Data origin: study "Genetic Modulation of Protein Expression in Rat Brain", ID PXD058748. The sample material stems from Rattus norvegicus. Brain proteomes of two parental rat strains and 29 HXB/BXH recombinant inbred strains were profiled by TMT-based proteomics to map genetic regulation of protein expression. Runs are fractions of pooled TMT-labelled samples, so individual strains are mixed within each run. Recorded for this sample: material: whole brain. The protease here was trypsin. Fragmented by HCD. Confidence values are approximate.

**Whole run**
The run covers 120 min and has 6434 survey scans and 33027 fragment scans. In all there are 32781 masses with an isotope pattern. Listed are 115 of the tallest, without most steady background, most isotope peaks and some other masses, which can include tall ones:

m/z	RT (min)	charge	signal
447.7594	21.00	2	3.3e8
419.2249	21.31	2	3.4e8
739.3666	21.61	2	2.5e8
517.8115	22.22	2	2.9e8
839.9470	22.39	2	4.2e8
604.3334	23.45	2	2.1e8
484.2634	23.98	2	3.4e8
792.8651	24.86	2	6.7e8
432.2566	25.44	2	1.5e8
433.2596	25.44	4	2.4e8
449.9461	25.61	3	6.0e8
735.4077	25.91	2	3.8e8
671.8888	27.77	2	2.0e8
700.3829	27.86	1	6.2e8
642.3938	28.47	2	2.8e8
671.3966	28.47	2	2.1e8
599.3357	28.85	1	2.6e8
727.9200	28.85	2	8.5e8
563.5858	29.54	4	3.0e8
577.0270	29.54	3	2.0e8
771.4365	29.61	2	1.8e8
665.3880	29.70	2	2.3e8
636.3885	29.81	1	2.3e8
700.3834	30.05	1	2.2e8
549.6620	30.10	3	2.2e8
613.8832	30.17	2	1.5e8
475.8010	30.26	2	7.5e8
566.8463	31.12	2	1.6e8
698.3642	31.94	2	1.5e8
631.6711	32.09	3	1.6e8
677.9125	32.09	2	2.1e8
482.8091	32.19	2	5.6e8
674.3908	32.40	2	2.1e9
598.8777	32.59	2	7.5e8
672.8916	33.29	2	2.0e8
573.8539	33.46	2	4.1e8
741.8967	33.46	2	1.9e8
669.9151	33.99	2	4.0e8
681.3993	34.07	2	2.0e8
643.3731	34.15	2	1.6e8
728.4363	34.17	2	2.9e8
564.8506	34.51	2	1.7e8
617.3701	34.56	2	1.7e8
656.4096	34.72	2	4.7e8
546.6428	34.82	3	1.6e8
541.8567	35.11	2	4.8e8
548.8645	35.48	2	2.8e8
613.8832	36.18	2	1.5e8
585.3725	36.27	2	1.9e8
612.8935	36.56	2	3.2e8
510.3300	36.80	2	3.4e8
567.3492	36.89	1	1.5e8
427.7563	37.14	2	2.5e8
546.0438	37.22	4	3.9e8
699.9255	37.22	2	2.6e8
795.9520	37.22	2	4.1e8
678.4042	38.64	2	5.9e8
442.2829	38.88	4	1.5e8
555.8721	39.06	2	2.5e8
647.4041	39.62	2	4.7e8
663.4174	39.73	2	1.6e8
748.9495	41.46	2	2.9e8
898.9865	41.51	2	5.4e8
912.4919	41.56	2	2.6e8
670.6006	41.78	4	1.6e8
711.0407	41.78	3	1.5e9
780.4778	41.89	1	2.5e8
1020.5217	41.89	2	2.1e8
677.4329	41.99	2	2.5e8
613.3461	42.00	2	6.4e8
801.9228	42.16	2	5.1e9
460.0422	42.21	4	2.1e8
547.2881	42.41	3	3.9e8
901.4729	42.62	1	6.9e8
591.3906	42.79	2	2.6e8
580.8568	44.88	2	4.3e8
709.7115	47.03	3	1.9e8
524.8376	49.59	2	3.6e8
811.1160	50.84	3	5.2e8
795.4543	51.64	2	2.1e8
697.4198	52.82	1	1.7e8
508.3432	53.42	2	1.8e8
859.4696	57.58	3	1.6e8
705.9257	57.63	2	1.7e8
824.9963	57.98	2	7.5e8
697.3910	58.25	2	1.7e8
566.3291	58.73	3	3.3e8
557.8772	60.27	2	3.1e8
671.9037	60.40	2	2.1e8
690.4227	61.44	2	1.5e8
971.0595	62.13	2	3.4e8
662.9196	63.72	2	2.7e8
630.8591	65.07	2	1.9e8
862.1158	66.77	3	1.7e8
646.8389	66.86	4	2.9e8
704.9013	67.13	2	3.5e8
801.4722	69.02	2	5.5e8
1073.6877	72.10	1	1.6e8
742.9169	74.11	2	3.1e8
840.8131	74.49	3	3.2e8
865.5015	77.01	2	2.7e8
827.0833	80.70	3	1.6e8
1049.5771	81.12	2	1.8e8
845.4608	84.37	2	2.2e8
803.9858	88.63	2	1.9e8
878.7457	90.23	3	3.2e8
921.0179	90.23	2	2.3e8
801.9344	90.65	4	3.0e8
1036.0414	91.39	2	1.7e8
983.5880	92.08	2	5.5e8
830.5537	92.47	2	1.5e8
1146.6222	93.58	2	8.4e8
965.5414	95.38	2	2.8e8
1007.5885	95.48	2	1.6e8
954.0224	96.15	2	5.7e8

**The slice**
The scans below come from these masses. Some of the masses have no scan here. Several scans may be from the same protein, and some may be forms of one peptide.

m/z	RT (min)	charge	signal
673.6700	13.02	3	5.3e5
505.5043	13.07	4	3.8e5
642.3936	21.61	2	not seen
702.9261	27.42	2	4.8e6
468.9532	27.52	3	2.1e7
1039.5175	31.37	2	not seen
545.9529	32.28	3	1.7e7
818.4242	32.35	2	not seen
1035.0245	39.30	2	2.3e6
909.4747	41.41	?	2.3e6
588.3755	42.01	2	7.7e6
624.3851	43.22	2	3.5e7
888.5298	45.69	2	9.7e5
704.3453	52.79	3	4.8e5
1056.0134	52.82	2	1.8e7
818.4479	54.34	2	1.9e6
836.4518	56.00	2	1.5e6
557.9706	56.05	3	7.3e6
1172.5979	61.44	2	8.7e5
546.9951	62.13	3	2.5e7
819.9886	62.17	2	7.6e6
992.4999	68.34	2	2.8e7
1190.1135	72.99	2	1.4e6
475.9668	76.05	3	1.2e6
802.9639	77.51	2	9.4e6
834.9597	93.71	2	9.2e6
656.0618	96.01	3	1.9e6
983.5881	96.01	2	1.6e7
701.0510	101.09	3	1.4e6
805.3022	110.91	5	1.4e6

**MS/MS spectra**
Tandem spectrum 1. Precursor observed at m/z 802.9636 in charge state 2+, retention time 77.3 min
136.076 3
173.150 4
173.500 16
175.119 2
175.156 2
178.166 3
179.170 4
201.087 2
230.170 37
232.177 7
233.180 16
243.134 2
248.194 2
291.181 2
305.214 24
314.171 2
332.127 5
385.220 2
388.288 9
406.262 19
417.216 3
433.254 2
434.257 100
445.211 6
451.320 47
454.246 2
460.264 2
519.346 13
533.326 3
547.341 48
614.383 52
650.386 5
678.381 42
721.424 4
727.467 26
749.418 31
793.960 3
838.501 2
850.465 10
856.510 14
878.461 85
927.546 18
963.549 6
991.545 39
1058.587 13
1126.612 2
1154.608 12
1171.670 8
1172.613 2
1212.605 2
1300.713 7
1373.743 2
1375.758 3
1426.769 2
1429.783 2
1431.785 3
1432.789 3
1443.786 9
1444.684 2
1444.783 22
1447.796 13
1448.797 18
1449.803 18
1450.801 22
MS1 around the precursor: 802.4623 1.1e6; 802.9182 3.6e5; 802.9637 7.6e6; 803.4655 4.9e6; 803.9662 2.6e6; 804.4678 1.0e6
Plausible peptides:
#1 [+304.2071]-EIMAEIYK[+304.2071] (99%)
Protein: Cathepsin B (Ctsb, P00787)
Fragment assignments:
| m/z | ion |
|---|---|
| 434.26 | b1+ |
| 878.46 | b5+ |
| 614.38 | y2+ |
| 547.34 | b2+ |
| 451.32 | y1+ |
| 678.38 | b3+ |
| 991.55 | b6+ |
| 749.42 | b4+ |
| 727.47 | y3+ |
| 305.21 | cleaved tag |
| 406.26 | a1+ |
| 927.55 | y5+ |
| 856.51 | y4+ |
| 519.35 | a2+ |
| 1058.59 | y6+ |
| 1154.61 | b7+ |
| 850.47 | a5+ |
| 1171.67 | y7+ |
| 963.55 | a6+ |
| 445.21 | int IMAE |
| 650.39 | a3+ |
| 332.13 | int MAE |
| 721.42 | a4+ |
| 793.96 | prec-H2O++ |
| 136.08 | immonium Y |
| 838.50 | y4-H2O+ |
| 243.13 | int EI |
| 314.17 | int AEI |
| 1126.61 | a7+ |
| 201.09 | int AE |

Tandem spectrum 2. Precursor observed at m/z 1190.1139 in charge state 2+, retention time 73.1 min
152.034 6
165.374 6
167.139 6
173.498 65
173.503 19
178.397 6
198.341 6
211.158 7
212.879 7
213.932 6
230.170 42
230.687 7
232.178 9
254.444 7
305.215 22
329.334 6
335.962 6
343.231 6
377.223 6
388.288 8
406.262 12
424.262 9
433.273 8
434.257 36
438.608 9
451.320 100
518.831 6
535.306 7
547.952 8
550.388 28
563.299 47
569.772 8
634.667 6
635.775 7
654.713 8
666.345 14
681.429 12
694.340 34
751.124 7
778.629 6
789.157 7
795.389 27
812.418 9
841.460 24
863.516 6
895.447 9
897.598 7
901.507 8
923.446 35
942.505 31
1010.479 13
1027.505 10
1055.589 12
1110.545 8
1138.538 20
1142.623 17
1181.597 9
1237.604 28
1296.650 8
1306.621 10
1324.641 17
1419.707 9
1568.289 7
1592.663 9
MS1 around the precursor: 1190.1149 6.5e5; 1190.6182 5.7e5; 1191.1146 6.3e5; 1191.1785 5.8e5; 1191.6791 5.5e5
Plausible peptides:
#1 [+304.2071]-EEMTQSQVSITC[+57.0215]MVK[+304.2071] (99%)
Protein: Ig gamma-2A chain C region (Igg-2a, P20760)
Fragment assignments:
| m/z | ion |
|---|---|
| 451.32 | y1+ |
| 563.30 | b2+ |
| 434.26 | b1+ |
| 923.45 | b5+ |
| 694.34 | b3+ |
| 942.51 | y5+ |
| 550.39 | y2+ |
| 1237.60 | b8+ |
| 795.39 | b4+ |
| 841.46 | y4+ |
| 305.22 | cleaved tag |
| 1138.54 | b7+ |
| 1324.64 | b9+ |
| 1142.62 | y7+ |
| 666.35 | a3+ |
| 1010.48 | b6+ |
| 681.43 | y3+ |
| 406.26 | a1+ |
| 1055.59 | y6+ |
| 1306.62 | b9-H2O+ |
| 1181.60 | prec-NH3++ |
| 1419.71 | b10-H2O+ |
| 895.45 | a5+ |
| 1110.55 | a7+ |
| 1296.65 | a9+ |
| 535.31 | a2+ |

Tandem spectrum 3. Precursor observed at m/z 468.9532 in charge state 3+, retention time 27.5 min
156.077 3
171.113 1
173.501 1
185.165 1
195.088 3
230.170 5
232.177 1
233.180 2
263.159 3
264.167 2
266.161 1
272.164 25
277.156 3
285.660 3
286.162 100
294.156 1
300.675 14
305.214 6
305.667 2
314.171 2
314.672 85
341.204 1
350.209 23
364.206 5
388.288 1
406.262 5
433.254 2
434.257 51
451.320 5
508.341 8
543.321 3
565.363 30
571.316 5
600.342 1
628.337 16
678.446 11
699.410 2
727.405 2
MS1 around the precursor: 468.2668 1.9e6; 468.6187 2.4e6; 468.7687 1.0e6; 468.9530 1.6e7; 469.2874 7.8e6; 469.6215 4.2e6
Plausible peptides:
#1 [+304.2071]-EHGVLGGK[+304.2071] (99%)
Protein: Putative hydrolase DDAH2 (Ddah2, Q6MG60)
Fragment assignments:
| m/z | ion |
|---|---|
| 286.16 | b2++ |
| 314.67 | b3++ |
| 434.26 | b1+ |
| 565.36 | y3+ |
| 628.34 | b3+ |
| 678.45 | y4+ |
| 508.34 | y2+ |
| 305.21 | cleaved tag |
| 571.32 | b2+ |
| 451.32 | y1+ |
| 406.26 | a1+ |
| 364.21 | b4++ |
| 543.32 | a2+ |
| 195.09 | int HG |
| 277.16 | b2-H2O++ |
| 699.41 | a4+ |
| 727.41 | b4+ |
| 305.67 | b3-H2O++ |
| 600.34 | a3+ |
| 294.16 | int HGV |
| 171.11 | int LG |

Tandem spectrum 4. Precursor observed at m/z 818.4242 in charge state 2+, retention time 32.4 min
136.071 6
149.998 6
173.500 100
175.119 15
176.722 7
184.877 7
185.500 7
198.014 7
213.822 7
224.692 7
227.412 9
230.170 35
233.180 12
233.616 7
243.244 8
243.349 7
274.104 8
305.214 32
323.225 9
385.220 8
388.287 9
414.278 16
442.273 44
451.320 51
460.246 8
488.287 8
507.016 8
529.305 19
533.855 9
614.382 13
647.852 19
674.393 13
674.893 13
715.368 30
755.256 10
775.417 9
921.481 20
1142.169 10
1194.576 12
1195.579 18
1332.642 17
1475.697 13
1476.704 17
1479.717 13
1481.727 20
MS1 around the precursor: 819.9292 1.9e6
Plausible peptides:
#1 [+304.2071]-HSADFC[+57.0215]YK[+304.2071] (98%)
Protein: Sorbitol dehydrogenase (Sord, P27867)
Fragment assignments:
| m/z | ion |
|---|---|
| 451.32 | y1+ |
| 442.27 | b1+ |
| 305.21 | cleaved tag |
| 715.37 | b4+ |
| 921.48 | y4+ |
| 529.31 | b2+ |
| 414.28 | a1+ |
| 614.38 | y2+ |
| 1194.58 | y7+ |
| 274.10 | int SAD |

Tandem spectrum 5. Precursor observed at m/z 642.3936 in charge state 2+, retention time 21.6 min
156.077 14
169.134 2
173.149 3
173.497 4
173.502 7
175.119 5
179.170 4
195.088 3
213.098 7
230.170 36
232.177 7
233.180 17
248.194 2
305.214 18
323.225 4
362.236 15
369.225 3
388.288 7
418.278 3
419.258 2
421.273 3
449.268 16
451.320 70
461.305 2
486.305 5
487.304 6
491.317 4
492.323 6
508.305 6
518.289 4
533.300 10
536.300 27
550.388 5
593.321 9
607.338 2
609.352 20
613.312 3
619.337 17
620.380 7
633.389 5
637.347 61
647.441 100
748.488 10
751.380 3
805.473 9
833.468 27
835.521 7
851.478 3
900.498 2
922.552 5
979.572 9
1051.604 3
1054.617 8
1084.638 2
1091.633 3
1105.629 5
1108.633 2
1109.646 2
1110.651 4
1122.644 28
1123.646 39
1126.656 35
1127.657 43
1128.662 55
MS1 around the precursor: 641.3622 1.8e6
Plausible peptides:
#1 [+304.2071]-GSSTPVK[+304.2071] (99%)
Protein: Dynactin subunit 6 (Dctn6, A0A8I5Y4I3)
Fragment assignments:
| m/z | ion |
|---|---|
| 647.44 | y3+ |
| 451.32 | y1+ |
| 637.35 | b4+ |
| 536.30 | b3+ |
| 833.47 | b6+ |
| 609.35 | a4+ |
| 305.21 | cleaved tag |
| 619.34 | b4-H2O+ |
| 449.27 | b2+ |
| 362.24 | b1+ |
| 748.49 | y4+ |
| 805.47 | a6+ |
| 835.52 | y5+ |
| 508.31 | a3+ |
| 550.39 | y2+ |
| 633.39 | prec-H2O++ |
| 922.55 | y6+ |
| 518.29 | b3-H2O+ |
| 421.27 | a2+ |

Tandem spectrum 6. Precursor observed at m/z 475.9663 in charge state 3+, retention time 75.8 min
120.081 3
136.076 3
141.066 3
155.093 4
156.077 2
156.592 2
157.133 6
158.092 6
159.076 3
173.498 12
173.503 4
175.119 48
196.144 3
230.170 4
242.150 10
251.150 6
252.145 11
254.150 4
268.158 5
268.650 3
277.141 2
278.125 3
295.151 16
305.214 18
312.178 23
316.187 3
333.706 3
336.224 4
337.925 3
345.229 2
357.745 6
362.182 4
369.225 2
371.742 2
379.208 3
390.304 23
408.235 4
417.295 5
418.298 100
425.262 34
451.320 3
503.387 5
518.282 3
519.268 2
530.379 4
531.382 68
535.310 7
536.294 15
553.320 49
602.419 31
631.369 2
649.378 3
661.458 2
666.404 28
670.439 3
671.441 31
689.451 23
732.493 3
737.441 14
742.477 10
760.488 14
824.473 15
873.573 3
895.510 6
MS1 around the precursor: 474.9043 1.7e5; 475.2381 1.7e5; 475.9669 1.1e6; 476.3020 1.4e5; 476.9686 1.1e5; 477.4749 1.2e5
Plausible peptides:
#1 [+304.2071]-LLASALQIHR (99%)
Protein: Ectonucleoside triphosphate diphosphohydrolase 2 (Entpd2, O35795)
Fragment assignments:
| m/z | ion |
|---|---|
| 418.30 | b1+ |
| 531.38 | b2+ |
| 553.32 | y4+ |
| 175.12 | y1+ |
| 425.26 | y3+ |
| 602.42 | b3+ |
| 671.44 | b4-H2O+ |
| 666.40 | y5+ |
| 312.18 | y2+ |
| 390.30 | a1+ |
| 689.45 | b4+ |
| 305.21 | cleaved tag |
| 295.15 | y2-NH3+ |
| 824.47 | y7+ |
| 536.29 | y4-NH3+ |
| 760.49 | b5+ |
| 737.44 | y6+ |
| 742.48 | b5-H2O+ |
| 242.15 | int LQ |
| 535.31 | y4-H2O+ |
| 158.09 | y1-NH3+ |
| 895.51 | y8+ |
| 251.15 | int IH |
| 503.39 | a2+ |
| 408.24 | y3-NH3+ |
| 159.08 | int AS |
| 873.57 | b6+ |
| 333.71 | y5++ |
| 649.38 | y5-NH3+ |
| 141.07 | int AS-H2O |
| 268.65 | y4-NH3++ |
| 379.21 | int QIH |
| 732.49 | a5+ |
| 661.46 | a4+ |
| 156.59 | y2++ |
| 369.23 | y6++ |

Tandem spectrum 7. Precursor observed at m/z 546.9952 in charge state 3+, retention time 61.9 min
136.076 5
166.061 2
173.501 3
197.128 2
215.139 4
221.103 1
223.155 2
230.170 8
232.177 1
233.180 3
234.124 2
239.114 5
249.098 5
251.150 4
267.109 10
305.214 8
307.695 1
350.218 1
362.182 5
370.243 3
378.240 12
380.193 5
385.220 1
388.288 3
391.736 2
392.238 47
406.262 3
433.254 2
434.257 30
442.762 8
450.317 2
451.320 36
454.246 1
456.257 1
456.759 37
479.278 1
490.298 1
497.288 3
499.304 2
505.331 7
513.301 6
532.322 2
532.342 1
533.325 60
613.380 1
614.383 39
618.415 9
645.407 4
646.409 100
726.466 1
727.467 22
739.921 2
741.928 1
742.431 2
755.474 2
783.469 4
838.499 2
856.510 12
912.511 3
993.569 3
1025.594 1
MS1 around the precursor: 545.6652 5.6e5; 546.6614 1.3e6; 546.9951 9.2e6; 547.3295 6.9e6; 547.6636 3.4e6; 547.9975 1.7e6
Plausible peptides:
#1 [+304.2071]-EVLHELYK[+304.2071] (99%)
Protein: V-type proton ATPase subunit C 1 (Atp6v1c1, Q5FVI6)
Fragment assignments:
| m/z | ion |
|---|---|
| 646.41 | b3+ |
| 533.33 | b2+ |
| 392.24 | b4++ |
| 614.38 | y2+ |
| 456.76 | b5++ |
| 451.32 | y1+ |
| 434.26 | b1+ |
| 727.47 | y3+ |
| 856.51 | y4+ |
| 267.11 | int HE |
| 618.42 | a3+ |
| 305.21 | cleaved tag |
| 505.33 | a2+ |
| 513.30 | b6++ |
| 362.18 | int LHE-H2O |
| 249.10 | int HE-H2O |
| 239.11 | int HE-CO |
| 380.19 | int LHE |
| 136.08 | immonium Y |
| 783.47 | b4+ |
| 251.15 | int LH |
| 497.29 | y5++ |
| 406.26 | a1+ |
| 993.57 | y5+ |
| 912.51 | b5+ |
| 838.50 | y4-H2O+ |
| 755.47 | a4+ |
| 223.16 | int LH-CO |
| 350.22 | int VLH |
| 307.70 | y2++ |
| 1025.59 | b6+ |

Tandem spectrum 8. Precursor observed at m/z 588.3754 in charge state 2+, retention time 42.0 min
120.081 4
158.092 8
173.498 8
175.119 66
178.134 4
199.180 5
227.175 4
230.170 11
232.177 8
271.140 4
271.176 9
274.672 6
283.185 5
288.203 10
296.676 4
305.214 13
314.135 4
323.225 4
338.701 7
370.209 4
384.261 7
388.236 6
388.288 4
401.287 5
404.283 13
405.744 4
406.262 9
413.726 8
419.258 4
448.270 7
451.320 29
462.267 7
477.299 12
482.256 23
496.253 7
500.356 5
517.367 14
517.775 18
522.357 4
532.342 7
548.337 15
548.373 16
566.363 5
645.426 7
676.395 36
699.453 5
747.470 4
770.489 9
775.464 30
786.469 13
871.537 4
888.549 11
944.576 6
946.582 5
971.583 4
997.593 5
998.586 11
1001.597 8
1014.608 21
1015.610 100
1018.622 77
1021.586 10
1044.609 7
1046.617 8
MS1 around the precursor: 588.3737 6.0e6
Plausible peptides:
#1 [+304.2071]-TAAQVLIR (99%)
Protein: aldose reductase (rCG_27939, A6IEL9)
Fragment assignments:
| m/z | ion |
|---|---|
| 175.12 | y1+ |
| 676.40 | b4+ |
| 775.46 | b5+ |
| 548.34 | b3+ |
| 305.21 | cleaved tag |
| 477.30 | b2+ |
| 888.55 | b6+ |
| 288.20 | y2+ |
| 271.18 | y2-NH3+ |
| 770.49 | y7+ |
| 406.26 | b1+ |
| 158.09 | y1-NH3+ |
| 384.26 | y3-NH3+ |
| 699.45 | y6+ |
| 401.29 | y3+ |
| 500.36 | y4+ |
| 747.47 | a5+ |
| 370.21 | int AAQV |
| 271.14 | int AAQ |

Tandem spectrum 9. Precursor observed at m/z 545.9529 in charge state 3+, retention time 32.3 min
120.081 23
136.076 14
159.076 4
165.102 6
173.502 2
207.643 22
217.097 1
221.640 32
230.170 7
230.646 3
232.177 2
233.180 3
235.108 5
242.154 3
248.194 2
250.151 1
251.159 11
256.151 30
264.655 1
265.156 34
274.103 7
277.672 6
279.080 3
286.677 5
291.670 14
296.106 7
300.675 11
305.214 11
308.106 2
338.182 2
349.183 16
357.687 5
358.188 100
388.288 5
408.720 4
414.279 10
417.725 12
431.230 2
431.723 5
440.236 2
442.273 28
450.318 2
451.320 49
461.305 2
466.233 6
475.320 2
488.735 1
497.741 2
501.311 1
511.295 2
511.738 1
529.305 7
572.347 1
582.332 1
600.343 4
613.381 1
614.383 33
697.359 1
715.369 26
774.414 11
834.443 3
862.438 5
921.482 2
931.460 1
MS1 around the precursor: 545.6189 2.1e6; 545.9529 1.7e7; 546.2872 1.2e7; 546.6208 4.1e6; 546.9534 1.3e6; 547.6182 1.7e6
The same neutral mass as scan 4, in a different charge state and at about the same time. Shared peaks include scan 4's b1+, b2+, b4+, y1+, y2+ and y4+.
Plausible peptides:
#1 [+304.2071]-HSADFC[+57.0215]YK[+304.2071] (99%)
Protein: Sorbitol dehydrogenase (Sord, P27867)
Fragment assignments:
| m/z | ion |
|---|---|
| 358.19 | b4++ |
| 451.32 | y1+ |
| 265.16 | b2++ |
| 614.38 | y2+ |
| 221.64 | b1++ |
| 256.15 | b2-H2O++ |
| 442.27 | b1+ |
| 715.37 | b4+ |
| 120.08 | immonium F |
| 349.18 | b4-H2O++ |
| 291.67 | b3-H2O++ |
| 136.08 | immonium Y |
| 305.21 | cleaved tag |
| 774.41 | y3+ |
| 300.68 | b3++ |
| 414.28 | a1+ |
| 529.31 | b2+ |
| 274.10 | int SAD |
| 431.72 | b5++ |
| 862.44 | b5+ |
| 600.34 | b3+ |
| 159.08 | int SA |
| 834.44 | a5+ |
| 511.30 | b2-H2O+ |
| 921.48 | y4+ |
| 308.11 | int FC[+57.0215] |
| 582.33 | b3-H2O+ |
| 697.36 | b4-H2O+ |
| 572.35 | a3+ |
| 501.31 | a2+ |
| 511.74 | b6++ |

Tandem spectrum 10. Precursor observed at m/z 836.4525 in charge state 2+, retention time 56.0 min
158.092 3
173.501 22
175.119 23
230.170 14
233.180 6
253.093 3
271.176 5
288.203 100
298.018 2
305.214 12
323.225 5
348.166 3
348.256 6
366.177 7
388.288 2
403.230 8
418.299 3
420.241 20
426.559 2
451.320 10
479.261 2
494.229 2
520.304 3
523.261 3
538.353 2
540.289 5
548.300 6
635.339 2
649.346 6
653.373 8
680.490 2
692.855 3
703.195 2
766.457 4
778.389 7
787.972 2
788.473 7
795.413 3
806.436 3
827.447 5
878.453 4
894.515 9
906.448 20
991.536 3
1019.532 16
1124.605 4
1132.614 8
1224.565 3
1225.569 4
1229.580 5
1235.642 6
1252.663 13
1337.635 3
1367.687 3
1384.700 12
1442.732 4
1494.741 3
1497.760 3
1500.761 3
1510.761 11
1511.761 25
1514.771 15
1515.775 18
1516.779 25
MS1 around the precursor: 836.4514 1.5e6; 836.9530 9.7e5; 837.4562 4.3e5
Plausible peptides:
#1 [+304.2071]-DQTEQILHDIR (99%)
Protein: Trifunctional purine biosynthetic protein adenosine-3 (Gart, A6JLG8)
Fragment assignments:
| m/z | ion |
|---|---|
| 288.20 | y2+ |
| 175.12 | y1+ |
| 906.45 | b5+ |
| 420.24 | b1+ |
| 1019.53 | b6+ |
| 1252.66 | y10+ |
| 305.21 | cleaved tag |
| 1384.70 | b9+ |
| 894.52 | y7+ |
| 1132.61 | b7+ |
| 653.37 | y5+ |
| 403.23 | y3+ |
| 366.18 | int LHD |
| 778.39 | b4+ |
| 1235.64 | y10-NH3+ |
| 548.30 | b2+ |
| 649.35 | b3+ |
| 827.45 | prec-H2O++ |
| 540.29 | y4+ |
| 271.18 | y2-NH3+ |
| 878.45 | a5+ |
| 766.46 | y6+ |
| 1124.61 | y9+ |
| 1367.69 | b9-NH3+ |
| 253.09 | int HD |
| 692.86 | b9++ |
| 520.30 | a2+ |
| 158.09 | y1-NH3+ |
| 523.26 | y4-NH3+ |
| 991.54 | a6+ |
| 635.34 | b8++ |
| 479.26 | int ILHD |

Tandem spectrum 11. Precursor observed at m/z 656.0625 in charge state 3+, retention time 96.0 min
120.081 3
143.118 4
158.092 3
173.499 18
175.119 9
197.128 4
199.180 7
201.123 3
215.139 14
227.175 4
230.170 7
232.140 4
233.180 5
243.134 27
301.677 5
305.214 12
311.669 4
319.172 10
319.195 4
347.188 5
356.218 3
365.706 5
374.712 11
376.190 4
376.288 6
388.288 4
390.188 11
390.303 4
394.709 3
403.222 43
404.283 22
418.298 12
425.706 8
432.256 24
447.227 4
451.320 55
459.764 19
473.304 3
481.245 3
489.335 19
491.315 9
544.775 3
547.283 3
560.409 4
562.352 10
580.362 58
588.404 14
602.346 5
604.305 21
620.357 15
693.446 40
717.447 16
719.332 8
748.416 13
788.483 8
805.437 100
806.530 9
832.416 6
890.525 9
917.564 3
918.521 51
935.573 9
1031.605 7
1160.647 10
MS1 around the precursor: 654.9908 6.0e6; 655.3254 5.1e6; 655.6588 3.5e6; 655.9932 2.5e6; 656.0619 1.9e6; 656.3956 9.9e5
Plausible peptides:
#1 [+304.2071]-VSEQGLIEILEK[+304.2071] (99%)
Protein: Programmed cell death 5 (Pdcd5, A0ABK0M823)
Fragment assignments:
| m/z | ion |
|---|---|
| 805.44 | b5+ |
| 580.36 | y2+ |
| 451.32 | y1+ |
| 918.52 | b6+ |
| 693.45 | y3+ |
| 243.13 | int IE |
| 404.28 | b1+ |
| 620.36 | b3+ |
| 215.14 | int IE-CO |
| 748.42 | b4+ |
| 305.21 | cleaved tag |
| 1160.65 | b8+ |
| 562.35 | y2-H2O+ |
| 806.53 | y4+ |
| 890.53 | a6+ |
| 491.32 | b2+ |
| 935.57 | y5+ |
| 1031.61 | b7+ |
| 199.18 | int LI-CO |
| 376.29 | a1+ |
| 602.35 | b3-H2O+ |
| 227.18 | int LI |
| 356.22 | int LIE |
| 473.30 | b2-H2O+ |
| 917.56 | y5-H2O+ |

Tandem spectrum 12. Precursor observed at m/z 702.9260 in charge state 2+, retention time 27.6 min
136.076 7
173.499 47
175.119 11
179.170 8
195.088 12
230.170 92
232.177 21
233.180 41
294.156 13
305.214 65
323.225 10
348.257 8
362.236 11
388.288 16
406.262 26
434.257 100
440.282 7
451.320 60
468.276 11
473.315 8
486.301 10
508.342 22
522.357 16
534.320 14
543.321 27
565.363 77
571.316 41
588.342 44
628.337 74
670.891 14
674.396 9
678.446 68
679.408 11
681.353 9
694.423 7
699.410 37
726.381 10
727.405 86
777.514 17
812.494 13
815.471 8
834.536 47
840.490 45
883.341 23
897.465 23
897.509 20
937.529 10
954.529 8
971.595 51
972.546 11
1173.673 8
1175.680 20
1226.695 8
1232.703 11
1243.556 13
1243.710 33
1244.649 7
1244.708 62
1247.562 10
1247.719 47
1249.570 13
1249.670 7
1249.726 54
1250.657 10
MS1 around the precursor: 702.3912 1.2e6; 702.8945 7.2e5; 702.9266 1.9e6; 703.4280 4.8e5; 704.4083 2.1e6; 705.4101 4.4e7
The same neutral mass as scan 3, in a different charge state and at about the same time. Shared peaks include scan 3's b1+, b2+, b3+, b4+, y1+, y2+, y3+ and y4+.
Plausible peptides:
#1 [+304.2071]-EHGVLGGK[+304.2071] (99%)
Protein: Putative hydrolase DDAH2 (Ddah2, Q6MG60)
Fragment assignments:
| m/z | ion |
|---|---|
| 434.26 | b1+ |
| 727.41 | b4+ |
| 565.36 | y3+ |
| 628.34 | b3+ |
| 678.45 | y4+ |
| 305.21 | cleaved tag |
| 451.32 | y1+ |
| 971.60 | y7+ |
| 834.54 | y6+ |
| 840.49 | b5+ |
| 571.32 | b2+ |
| 699.41 | a4+ |
| 543.32 | a2+ |
| 406.26 | a1+ |
| 508.34 | y2+ |
| 897.51 | b6+ |
| 777.51 | y5+ |
| 294.16 | int HGV |
| 812.49 | a5+ |
| 195.09 | int HG |
| 486.30 | y7++ |
| 954.53 | b7+ |

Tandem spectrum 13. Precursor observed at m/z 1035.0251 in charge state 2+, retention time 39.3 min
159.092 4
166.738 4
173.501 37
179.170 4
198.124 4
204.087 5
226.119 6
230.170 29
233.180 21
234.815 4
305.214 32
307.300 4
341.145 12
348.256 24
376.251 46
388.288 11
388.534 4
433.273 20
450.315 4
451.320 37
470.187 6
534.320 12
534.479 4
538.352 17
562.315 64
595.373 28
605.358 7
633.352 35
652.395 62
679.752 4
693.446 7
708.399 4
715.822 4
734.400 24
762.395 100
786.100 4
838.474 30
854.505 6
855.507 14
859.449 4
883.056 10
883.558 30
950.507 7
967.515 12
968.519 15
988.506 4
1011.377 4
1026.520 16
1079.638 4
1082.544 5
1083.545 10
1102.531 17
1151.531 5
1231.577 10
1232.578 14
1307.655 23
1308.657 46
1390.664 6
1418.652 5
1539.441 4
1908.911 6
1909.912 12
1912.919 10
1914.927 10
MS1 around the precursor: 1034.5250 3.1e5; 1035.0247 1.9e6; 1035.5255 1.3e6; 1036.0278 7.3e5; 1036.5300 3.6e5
Plausible peptides:
#1 [+304.2071]-AGEAEPQDEWGGSK[+304.2071] (99%)
Protein: Neurabin-1 (Ppp1r9a, O35867)
Fragment assignments:
| m/z | ion |
|---|---|
| 762.40 | b5+ |
| 562.32 | b3+ |
| 652.40 | y4+ |
| 376.25 | b1+ |
| 451.32 | y1+ |
| 633.35 | b4+ |
| 305.21 | cleaved tag |
| 838.47 | y5+ |
| 595.37 | y3+ |
| 348.26 | a1+ |
| 734.40 | a5+ |
| 1307.66 | y9+ |
| 433.27 | b2+ |
| 1102.53 | b8+ |
| 538.35 | y2+ |
| 1026.52 | prec-NH3++ |
| 1232.58 | b9+ isotope |
| 967.52 | y6+ |
| 534.32 | a3+ |
| 341.15 | int PQD |
| 1231.58 | b9+ |
| 605.36 | a4+ |
| 226.12 | int PQ |
| 470.19 | int EPQD |
| 1082.54 | y7+ |
| 859.45 | b6+ |
| 198.12 | int PQ-CO |
| 159.09 | immonium W |

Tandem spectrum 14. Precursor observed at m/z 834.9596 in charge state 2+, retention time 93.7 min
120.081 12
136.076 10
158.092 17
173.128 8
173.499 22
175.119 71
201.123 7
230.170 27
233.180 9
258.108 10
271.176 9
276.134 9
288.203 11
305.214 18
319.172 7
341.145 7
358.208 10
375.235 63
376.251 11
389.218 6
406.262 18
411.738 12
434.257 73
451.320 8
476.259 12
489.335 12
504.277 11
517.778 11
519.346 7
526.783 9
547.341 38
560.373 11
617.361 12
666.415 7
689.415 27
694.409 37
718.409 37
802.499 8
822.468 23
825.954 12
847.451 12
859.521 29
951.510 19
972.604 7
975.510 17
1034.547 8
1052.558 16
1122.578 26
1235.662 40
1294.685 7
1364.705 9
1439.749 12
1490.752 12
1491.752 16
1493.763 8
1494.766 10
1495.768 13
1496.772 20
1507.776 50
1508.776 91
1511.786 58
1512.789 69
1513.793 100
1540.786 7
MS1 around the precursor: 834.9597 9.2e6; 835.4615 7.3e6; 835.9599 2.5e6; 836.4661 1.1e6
Plausible peptides:
#1 [+304.2071]-ELFQETLESLR (99%)
Protein: Myosin heavy chain 14 (Myh14, A0A8I6A9A3)
Fragment assignments:
| m/z | ion |
|---|---|
| 434.26 | b1+ |
| 175.12 | y1+ |
| 375.24 | y3+ |
| 1235.66 | y10+ |
| 547.34 | b2+ |
| 694.41 | b3+ |
| 718.41 | y6+ |
| 1122.58 | y9+ |
| 822.47 | b4+ |
| 951.51 | b5+ |
| 406.26 | a1+ |
| 305.21 | cleaved tag |
| 975.51 | y8+ |
| 158.09 | y1-NH3+ |
| 1052.56 | b6+ |
| 617.36 | y5+ |
| 847.45 | y7+ |
| 120.08 | immonium F |
| 825.95 | prec-H2O++ |
| 288.20 | y2+ |
| 504.28 | y4+ |
| 258.11 | int QE |
| 358.21 | y3-NH3+ |
| 276.13 | int FQ |
| 271.18 | y2-NH3+ |
| 1034.55 | b6-H2O+ |
| 173.13 | int SL-CO |
| 666.42 | a3+ |
| 519.35 | a2+ |
| 201.12 | int SL |
| 1294.69 | b8+ |
| 389.22 | int LFQ |

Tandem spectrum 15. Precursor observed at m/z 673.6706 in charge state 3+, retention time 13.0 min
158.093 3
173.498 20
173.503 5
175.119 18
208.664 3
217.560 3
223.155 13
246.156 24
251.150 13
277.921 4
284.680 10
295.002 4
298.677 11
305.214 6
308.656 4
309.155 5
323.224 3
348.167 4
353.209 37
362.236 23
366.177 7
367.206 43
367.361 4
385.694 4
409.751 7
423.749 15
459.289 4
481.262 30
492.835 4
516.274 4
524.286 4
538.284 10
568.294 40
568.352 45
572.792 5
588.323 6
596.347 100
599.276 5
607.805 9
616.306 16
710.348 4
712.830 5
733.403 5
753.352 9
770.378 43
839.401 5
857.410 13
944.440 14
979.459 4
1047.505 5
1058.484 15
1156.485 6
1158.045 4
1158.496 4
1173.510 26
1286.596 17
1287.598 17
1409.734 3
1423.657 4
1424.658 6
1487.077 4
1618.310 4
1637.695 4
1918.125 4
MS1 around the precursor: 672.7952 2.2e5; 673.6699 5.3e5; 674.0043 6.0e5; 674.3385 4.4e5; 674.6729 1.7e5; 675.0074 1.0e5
Plausible peptides:
#1 [+304.2071]-GPHHLDNSSPGPGSEAR (99%)
Protein: Ataxin 2-like (Atxn2l, A0A0G2JYE0)
Fragment assignments:
| m/z | ion |
|---|---|
| 596.35 | b3+ |
| 568.35 | a3+ |
| 770.38 | y8+ |
| 367.21 | b4++ |
| 481.26 | b6++ |
| 1173.51 | y12+ |
| 246.16 | y2+ |
| 362.24 | b1+ |
| 175.12 | y1+ |
| 1287.60 | y13+ isotope |
| 1286.60 | y13+ |
| 616.31 | y6+ |
| 423.75 | b5++ |
| 1058.48 | y11+ |
| 944.44 | y10+ |
| 251.15 | int HL |
| 223.16 | int HL-CO |
| 857.41 | y9+ |
| 298.68 | b3++ |
| 538.28 | b7++ |
| 753.35 | y8-NH3+ |
| 366.18 | int HLD |
| 305.21 | cleaved tag |
| 1424.66 | y14+ isotope |
| 1156.49 | y12-NH3+ |
| 572.79 | b8-H2O++ |
| 599.28 | y6-NH3+ |
| 839.40 | y9-H2O+ |
| 309.16 | int PGPG |
| 733.40 | b4+ |
| 1423.66 | y14+ |
| 385.69 | y8++ |
| 459.29 | b2+ |
| 308.66 | y6++ |
| 158.09 | y1-NH3+ |

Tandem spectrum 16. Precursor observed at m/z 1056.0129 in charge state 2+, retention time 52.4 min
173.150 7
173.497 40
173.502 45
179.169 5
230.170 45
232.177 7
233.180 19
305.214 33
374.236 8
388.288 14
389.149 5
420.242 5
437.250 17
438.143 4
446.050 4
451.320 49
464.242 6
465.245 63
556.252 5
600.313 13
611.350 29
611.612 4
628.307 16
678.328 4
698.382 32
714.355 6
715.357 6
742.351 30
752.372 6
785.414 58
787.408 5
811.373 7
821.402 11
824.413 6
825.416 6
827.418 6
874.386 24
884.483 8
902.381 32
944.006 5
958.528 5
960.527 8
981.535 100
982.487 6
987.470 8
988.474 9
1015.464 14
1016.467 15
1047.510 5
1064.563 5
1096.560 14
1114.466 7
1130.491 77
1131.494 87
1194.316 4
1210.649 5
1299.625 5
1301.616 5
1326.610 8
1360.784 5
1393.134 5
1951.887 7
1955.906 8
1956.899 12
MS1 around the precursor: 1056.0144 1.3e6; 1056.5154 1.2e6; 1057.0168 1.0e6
Plausible peptides:
#1 [+304.2071]-C[+57.0215]YNC[+57.0215]LDPVSSC[+57.0215]K[+304.2071] (99%)
Protein: CD59 glycoprotein (Cd59, P27274)
Fragment assignments:
| m/z | ion |
|---|---|
| 981.54 | y6+ |
| 1131.49 | b6+ isotope |
| 1130.49 | b6+ |
| 465.25 | b1+ |
| 785.41 | y4+ |
| 451.32 | y1+ |
| 305.21 | cleaved tag |
| 902.38 | b4+ |
| 698.38 | y3+ |
| 742.35 | b3+ |
| 611.35 | y2+ |
| 874.39 | a4+ |
| 437.25 | a1+ |
| 628.31 | b2+ |
| 1016.47 | b5+ isotope |
| 1096.56 | y7+ |
| 1015.46 | b5+ |
| 600.31 | a2+ |
| 988.47 | a5+ isotope |
| 884.48 | y5+ |
| 1326.61 | b8+ |
| 987.47 | a5+ |
| 714.36 | a3+ |
| 389.15 | int C[+57.0215]LD |
| 438.14 | int YNC[+57.0215] |

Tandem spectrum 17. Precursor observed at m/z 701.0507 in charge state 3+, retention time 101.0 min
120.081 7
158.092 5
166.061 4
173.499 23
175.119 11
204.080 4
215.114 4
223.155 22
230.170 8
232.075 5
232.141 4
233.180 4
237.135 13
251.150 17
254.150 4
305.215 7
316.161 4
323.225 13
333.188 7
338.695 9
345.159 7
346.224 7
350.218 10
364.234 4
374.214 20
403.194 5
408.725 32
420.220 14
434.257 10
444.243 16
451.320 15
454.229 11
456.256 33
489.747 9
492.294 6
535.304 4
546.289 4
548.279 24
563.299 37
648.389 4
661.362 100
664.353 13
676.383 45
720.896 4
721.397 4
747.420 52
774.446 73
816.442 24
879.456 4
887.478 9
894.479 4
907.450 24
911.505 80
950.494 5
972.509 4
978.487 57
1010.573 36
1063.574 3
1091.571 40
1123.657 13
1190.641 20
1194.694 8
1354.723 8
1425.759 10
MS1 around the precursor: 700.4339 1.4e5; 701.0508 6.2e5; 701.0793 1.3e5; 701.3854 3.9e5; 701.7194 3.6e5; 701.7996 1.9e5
Plausible peptides:
#1 [+304.2071]-EELAC[+57.0215]ALVHILQSTGR (99%)
Protein: RAS protein activator like 2 (Rasal2, A0A8I6ABU3)
Fragment assignments:
| m/z | ion |
|---|---|
| 661.36 | y6+ |
| 911.51 | y8+ |
| 774.45 | y7+ |
| 978.49 | b6+ |
| 747.42 | b4+ |
| 676.38 | b3+ |
| 1091.57 | b7+ |
| 563.30 | b2+ |
| 1010.57 | y9+ |
| 456.26 | y8++ |
| 907.45 | b5+ |
| 548.28 | y5+ |
| 223.16 | int HI-CO |
| 1190.64 | b8+ |
| 251.15 | int HI |
| 420.22 | y4+ |
| 237.14 | int VH |
| 1123.66 | y10+ |
| 664.35 | b9++ |
| 175.12 | y1+ |
| 1425.76 | y13+ |
| 434.26 | b1+ |
| 350.22 | int LVH |
| 1194.69 | y11+ |
| 1354.72 | y12+ |
| 305.22 | cleaved tag |
| 345.16 | int LAC[+57.0215] |
| 333.19 | y3+ |
| 492.29 | int HILQ |
| 232.08 | int AC[+57.0215] |
| 158.09 | y1-NH3+ |
| 403.19 | y4-NH3+ |
| 950.49 | a6+ |
| 535.30 | a2+ |
| 894.48 | y8-NH3+ |
| 232.14 | y2+ |
| 204.08 | int AC[+57.0215]-CO |
| 721.40 | b10++ isotope |
| 879.46 | a5+ |
| 364.23 | int HIL |
| 648.39 | a3+ |
| 720.90 | b10++ |
| 215.11 | y2-NH3+ |
| 316.16 | y3-NH3+ |
| 1063.57 | a7+ |

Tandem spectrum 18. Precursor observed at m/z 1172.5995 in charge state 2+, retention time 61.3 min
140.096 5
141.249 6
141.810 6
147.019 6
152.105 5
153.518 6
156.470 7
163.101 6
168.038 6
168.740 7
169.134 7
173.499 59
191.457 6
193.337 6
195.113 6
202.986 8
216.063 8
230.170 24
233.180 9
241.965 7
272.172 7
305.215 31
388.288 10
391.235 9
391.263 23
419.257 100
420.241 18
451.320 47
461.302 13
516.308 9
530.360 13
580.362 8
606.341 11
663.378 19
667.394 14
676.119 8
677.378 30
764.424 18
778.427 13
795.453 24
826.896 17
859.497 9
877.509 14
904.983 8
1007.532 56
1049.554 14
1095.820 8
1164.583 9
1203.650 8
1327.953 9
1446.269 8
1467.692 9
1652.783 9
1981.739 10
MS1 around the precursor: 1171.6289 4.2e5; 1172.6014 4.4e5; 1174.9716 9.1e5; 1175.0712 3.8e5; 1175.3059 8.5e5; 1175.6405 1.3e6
Plausible peptides:
#1 [+304.2071]-NPFTLGDSSNPDQSEK[+304.2071] (99%)
Protein: Zinc finger protein ZPR1 (Zpr1, A6J476)
Fragment assignments:
| m/z | ion |
|---|---|
| 419.26 | b1+ |
| 1007.53 | y6+ |
| 451.32 | y1+ |
| 305.22 | cleaved tag |
| 795.45 | y4+ |
| 391.26 | a1+ |
| 663.38 | b3+ |
| 764.42 | b4+ |
| 877.51 | b5+ |
| 1049.55 | b7+ |
| 667.39 | y3+ |
| 778.43 | y4-NH3+ |
| 516.31 | b2+ |
| 859.50 | b5-H2O+ |
| 1467.69 | y11+ |
| 580.36 | y2+ |

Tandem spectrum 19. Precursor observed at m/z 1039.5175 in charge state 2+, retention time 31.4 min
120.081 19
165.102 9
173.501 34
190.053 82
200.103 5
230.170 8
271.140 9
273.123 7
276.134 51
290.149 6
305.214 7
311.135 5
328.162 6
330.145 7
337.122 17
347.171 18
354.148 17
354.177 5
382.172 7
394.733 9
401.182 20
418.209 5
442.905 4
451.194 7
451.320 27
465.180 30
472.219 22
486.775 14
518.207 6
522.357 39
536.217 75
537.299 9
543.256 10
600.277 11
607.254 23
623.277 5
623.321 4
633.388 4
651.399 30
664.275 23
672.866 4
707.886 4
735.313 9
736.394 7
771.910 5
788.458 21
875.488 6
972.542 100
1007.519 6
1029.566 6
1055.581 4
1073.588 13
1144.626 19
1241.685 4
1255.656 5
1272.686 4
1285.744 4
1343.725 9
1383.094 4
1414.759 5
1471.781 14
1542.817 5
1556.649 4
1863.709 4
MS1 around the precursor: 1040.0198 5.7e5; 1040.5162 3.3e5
Plausible peptides:
#1 [+42.0106]-M[+15.9949]FQAAGAAQATPSHEAK[+304.2071] (99%)
Protein: LIM domain-containing protein 2 (Limd2, Q4KM31)
Fragment assignments:
| m/z | ion |
|---|---|
| 972.54 | y6+ |
| 190.05 | b1+ |
| 536.22 | b4+ |
| 276.13 | int FQ |
| 522.36 | y2+ |
| 651.40 | y3+ |
| 465.18 | b3+ |
| 451.32 | y1+ |
| 664.28 | b6+ |
| 607.25 | b5+ |
| 472.22 | b4-CH4SO+ |
| 788.46 | y4+ |
| 401.18 | b3-CH4SO+ |
| 120.08 | immonium F |
| 1144.63 | y8+ |
| 347.17 | int FQA |
| 337.12 | b2+ |
| 1471.78 | y12+ |
| 1073.59 | y7+ |
| 600.28 | b6-CH4SO+ |
| 543.26 | b5-CH4SO+ |
| 735.31 | b7+ |
| 271.14 | int QAA |
| 1343.73 | y10+ |
| 273.12 | b2-CH4SO+ |
| 736.39 | y12++ |
| 305.21 | cleaved tag |
| 451.19 | int PSHE |
| 328.16 | int QAAG |
| 875.49 | y5+ |
| 518.21 | b4-H2O+ |
| 1007.52 | prec-CH4SO++ |
| 200.10 | int QA |
| 1542.82 | y13+ |
| 1255.66 | y9-NH3+ |
| 1414.76 | y11+ |
| 418.21 | int FQAA |
| 771.91 | y13++ |
| 1055.58 | y7-H2O+ |
| 707.89 | y11++ |
| 633.39 | y3-H2O+ |
| 1272.69 | y9+ |

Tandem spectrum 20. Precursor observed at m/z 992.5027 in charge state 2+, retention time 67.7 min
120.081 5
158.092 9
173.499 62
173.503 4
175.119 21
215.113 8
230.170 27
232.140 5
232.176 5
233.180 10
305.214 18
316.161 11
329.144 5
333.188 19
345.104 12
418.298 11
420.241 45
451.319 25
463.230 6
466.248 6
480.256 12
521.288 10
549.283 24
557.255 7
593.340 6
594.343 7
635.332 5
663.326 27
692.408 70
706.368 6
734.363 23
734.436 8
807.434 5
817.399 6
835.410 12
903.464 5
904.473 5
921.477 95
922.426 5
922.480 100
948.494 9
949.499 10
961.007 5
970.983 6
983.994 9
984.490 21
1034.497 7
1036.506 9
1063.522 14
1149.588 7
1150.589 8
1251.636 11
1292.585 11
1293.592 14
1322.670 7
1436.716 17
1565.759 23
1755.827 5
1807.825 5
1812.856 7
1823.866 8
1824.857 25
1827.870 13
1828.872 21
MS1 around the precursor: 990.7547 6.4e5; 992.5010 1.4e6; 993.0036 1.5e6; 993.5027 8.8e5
Plausible peptides:
#1 [+304.2071]-DENATLDGGDVLFTGR (99%)
Protein: N(G),N(G)-dimethylarginine dimethylaminohydrolase 1 (Ddah1, O08557)
Fragment assignments:
| m/z | ion |
|---|---|
| 922.48 | y9+ isotope |
| 921.48 | y9+ |
| 692.41 | y6+ |
| 420.24 | b1+ |
| 663.33 | b3+ |
| 549.28 | b2+ |
| 734.36 | b4+ |
| 175.12 | y1+ |
| 984.49 | prec-NH3++ isotope |
| 333.19 | y3+ |
| 305.21 | cleaved tag |
| 1063.52 | b7+ |
| 1293.59 | b10+ isotope |
| 835.41 | b5+ |
| 480.26 | y4+ |
| 345.10 | int DGGD |
| 1292.59 | b10+ |
| 316.16 | y3-NH3+ |
| 949.50 | b6+ isotope |
| 521.29 | a2+ |
| 948.49 | b6+ |
| 983.99 | prec-NH3++ |
| 158.09 | y1-NH3+ |
| 1036.51 | y10+ |
| 1150.59 | y11+ isotope |
| 215.11 | y2-NH3+ |
| 1149.59 | y11+ |
| 593.34 | y5+ |
| 706.37 | a4+ |
| 463.23 | y4-NH3+ |
| 817.40 | b5-H2O+ |
| 232.14 | y2+ |
| 635.33 | a3+ |
| 120.08 | immonium F |
| 329.14 | int GGDV |
| 904.47 | y9-H2O+ isotope |
| 903.46 | y9-H2O+ |
| 807.43 | y7+ |

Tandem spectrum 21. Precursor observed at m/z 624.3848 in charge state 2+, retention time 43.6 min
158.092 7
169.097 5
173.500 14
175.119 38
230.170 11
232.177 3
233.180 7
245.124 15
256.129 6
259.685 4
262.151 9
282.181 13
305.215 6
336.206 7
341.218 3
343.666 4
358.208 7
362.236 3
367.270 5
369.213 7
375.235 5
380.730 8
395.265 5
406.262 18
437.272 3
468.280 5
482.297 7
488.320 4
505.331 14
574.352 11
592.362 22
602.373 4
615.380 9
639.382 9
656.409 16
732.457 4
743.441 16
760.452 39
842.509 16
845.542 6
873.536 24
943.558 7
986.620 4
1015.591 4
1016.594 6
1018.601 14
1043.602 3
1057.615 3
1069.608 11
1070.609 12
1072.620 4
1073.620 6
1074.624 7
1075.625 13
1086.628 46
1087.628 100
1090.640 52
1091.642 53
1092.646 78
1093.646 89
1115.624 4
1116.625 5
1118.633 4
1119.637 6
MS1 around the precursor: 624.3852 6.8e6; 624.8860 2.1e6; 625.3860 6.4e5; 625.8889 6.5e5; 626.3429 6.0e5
Plausible peptides:
#1 [+304.2071]-TVSPALISR (99%)
Protein: Cullin-associated NEDD8-dissociated protein 1 (Cand1, P97536)
Fragment assignments:
| m/z | ion |
|---|---|
| 760.45 | b5+ |
| 175.12 | y1+ |
| 873.54 | b6+ |
| 592.36 | b3+ |
| 406.26 | b1+ |
| 656.41 | y6+ |
| 743.44 | y7+ |
| 842.51 | y8+ |
| 245.12 | y2-NH3+ |
| 505.33 | b2+ |
| 282.18 | int PAL |
| 574.35 | b3-H2O+ |
| 615.38 | prec-H2O++ |
| 262.15 | y2+ |
| 639.38 | y6-NH3+ |
| 369.21 | int SPAL |
| 482.30 | int PALIS |
| 158.09 | y1-NH3+ |
| 358.21 | y3-NH3+ |
| 305.22 | cleaved tag |
| 256.13 | int SPA |
| 845.54 | a6+ |
| 395.27 | int PALI |
| 375.24 | y3+ |
| 488.32 | y4+ |
| 732.46 | a5+ |
| 986.62 | b7+ |

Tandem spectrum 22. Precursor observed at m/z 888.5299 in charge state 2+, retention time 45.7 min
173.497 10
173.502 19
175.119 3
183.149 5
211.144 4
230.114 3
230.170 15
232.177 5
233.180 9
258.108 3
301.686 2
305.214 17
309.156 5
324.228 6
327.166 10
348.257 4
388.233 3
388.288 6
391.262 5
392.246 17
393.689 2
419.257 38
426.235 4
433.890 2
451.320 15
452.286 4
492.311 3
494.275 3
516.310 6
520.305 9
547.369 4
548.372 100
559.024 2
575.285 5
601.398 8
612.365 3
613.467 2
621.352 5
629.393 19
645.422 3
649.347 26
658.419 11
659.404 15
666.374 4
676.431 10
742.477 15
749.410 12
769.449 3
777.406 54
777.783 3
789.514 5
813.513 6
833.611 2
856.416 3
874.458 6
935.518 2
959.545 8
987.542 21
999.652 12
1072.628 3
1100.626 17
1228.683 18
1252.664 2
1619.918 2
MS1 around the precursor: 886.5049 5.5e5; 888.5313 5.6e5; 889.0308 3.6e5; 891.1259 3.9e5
Plausible peptides:
#1 [+304.2071]-SQEQPLLQPK[+304.2071] (99%)
Protein: Unk zinc finger (Unk, D3ZV40)
Fragment assignments:
| m/z | ion |
|---|---|
| 548.37 | y2+ |
| 777.41 | b4+ |
| 649.35 | b3+ |
| 987.54 | b6+ |
| 1228.68 | b8+ |
| 305.21 | cleaved tag |
| 392.25 | b1+ |
| 1100.63 | b7+ |
| 659.40 | y3-NH3+ |
| 451.32 | y1+ |
| 749.41 | a4+ |
| 999.65 | y6+ |
| 658.42 | y3-H2O+ |
| 676.43 | y3+ |
| 520.31 | b2+ |
| 959.55 | a6+ |
| 874.46 | b5+ |
| 324.23 | int PLL |
| 621.35 | a3+ |
| 789.51 | y4+ |
| 183.15 | int PL-CO |
| 452.29 | int QPLL |
| 211.14 | int PL |
| 230.11 | int QE-CO |
| 1072.63 | a7+ |
| 258.11 | int QE |
| 492.31 | a2+ |

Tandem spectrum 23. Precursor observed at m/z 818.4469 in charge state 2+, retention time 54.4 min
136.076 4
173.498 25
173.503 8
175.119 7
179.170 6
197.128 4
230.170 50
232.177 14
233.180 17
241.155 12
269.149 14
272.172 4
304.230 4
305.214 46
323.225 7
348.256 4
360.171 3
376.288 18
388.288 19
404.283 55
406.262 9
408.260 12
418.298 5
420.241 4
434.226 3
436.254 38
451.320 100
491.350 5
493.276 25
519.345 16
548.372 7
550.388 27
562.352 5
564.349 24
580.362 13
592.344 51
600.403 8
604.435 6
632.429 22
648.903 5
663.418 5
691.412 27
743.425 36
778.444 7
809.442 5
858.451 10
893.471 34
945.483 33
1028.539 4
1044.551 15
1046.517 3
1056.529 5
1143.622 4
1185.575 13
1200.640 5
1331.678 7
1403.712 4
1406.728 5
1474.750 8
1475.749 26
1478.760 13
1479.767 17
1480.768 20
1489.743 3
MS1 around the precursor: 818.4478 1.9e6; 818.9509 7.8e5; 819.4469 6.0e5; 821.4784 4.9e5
Plausible peptides:
#1 [+304.2071]-MGVVSDYEK[+304.2071] (99%)
Protein: Ubiquitin-like modifier-activating enzyme 5 (Uba5, Q5M7A4)
Fragment assignments:
| m/z | ion |
|---|---|
| 451.32 | y1+ |
| 592.34 | b3+ |
| 305.21 | cleaved tag |
| 436.25 | b1+ |
| 743.43 | y3+ |
| 893.47 | b6+ |
| 945.48 | y5+ |
| 691.41 | b4+ |
| 493.28 | b2+ |
| 564.35 | a3+ |
| 1044.55 | y6+ |
| 580.36 | y2+ |
| 1185.58 | b8+ |
| 408.26 | a1+ |
| 858.45 | y4+ |
| 778.44 | b5+ |
| 1200.64 | y8+ |
| 663.42 | a4+ |
| 1056.53 | b7+ |
| 562.35 | y2-H2O+ |
| 809.44 | prec-H2O++ |
| 1028.54 | a7+ |
| 1143.62 | y7+ |
| 136.08 | immonium Y |

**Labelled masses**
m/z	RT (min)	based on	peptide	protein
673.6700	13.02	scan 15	[+304.2071]-GPHHLDNSSPGPGSEAR	Atxn2l
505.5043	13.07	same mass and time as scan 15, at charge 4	[+304.2071]-GPHHLDNSSPGPGSEAR	Atxn2l
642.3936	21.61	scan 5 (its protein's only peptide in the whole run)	[+304.2071]-GSSTPVK[+304.2071]	Dctn6 (rests on one peptide)
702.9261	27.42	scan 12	[+304.2071]-EHGVLGGK[+304.2071]	Ddah2
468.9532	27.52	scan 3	[+304.2071]-EHGVLGGK[+304.2071]	Ddah2
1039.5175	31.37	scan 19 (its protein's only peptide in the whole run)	[+42.0106]-M[+15.9949]FQAAGAAQATPSHEAK[+304.2071]	Limd2 (rests on one peptide)
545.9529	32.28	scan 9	[+304.2071]-HSADFC[+57.0215]YK[+304.2071]	Sord
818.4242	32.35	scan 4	[+304.2071]-HSADFC[+57.0215]YK[+304.2071]	Sord
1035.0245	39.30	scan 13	[+304.2071]-AGEAEPQDEWGGSK[+304.2071]	Ppp1r9a
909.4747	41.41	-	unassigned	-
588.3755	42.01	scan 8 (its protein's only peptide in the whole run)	[+304.2071]-TAAQVLIR	aldose reductase (A6IEL9) (rests on one peptide)
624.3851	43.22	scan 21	[+304.2071]-TVSPALISR	Cand1
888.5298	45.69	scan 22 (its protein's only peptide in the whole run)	[+304.2071]-SQEQPLLQPK[+304.2071]	Unk (rests on one peptide)
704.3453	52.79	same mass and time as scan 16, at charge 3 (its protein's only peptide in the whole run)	[+304.2071]-C[+57.0215]YNC[+57.0215]LDPVSSC[+57.0215]K[+304.2071]	Cd59 (rests on one peptide)
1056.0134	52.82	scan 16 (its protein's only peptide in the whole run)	[+304.2071]-C[+57.0215]YNC[+57.0215]LDPVSSC[+57.0215]K[+304.2071]	Cd59 (rests on one peptide)
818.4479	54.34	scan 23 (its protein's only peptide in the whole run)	[+304.2071]-MGVVSDYEK[+304.2071]	Uba5 (rests on one peptide)
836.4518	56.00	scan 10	[+304.2071]-DQTEQILHDIR	Gart
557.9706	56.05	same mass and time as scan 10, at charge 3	[+304.2071]-DQTEQILHDIR	Gart
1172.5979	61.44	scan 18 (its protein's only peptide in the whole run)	[+304.2071]-NPFTLGDSSNPDQSEK[+304.2071]	Zpr1 (rests on one peptide)
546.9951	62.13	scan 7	[+304.2071]-EVLHELYK[+304.2071]	Atp6v1c1
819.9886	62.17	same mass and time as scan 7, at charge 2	[+304.2071]-EVLHELYK[+304.2071]	Atp6v1c1
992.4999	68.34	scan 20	[+304.2071]-DENATLDGGDVLFTGR	Ddah1
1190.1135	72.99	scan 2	[+304.2071]-EEMTQSQVSITC[+57.0215]MVK[+304.2071]	Igg-2a
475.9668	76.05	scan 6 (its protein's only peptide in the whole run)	[+304.2071]-LLASALQIHR	Entpd2 (rests on one peptide)
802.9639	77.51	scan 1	[+304.2071]-EIMAEIYK[+304.2071]	Ctsb
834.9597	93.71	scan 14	[+304.2071]-ELFQETLESLR	Myh14
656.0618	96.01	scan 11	[+304.2071]-VSEQGLIEILEK[+304.2071]	Pdcd5
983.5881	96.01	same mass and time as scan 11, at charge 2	[+304.2071]-VSEQGLIEILEK[+304.2071]	Pdcd5
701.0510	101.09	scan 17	[+304.2071]-EELAC[+57.0215]ALVHILQSTGR	Rasal2
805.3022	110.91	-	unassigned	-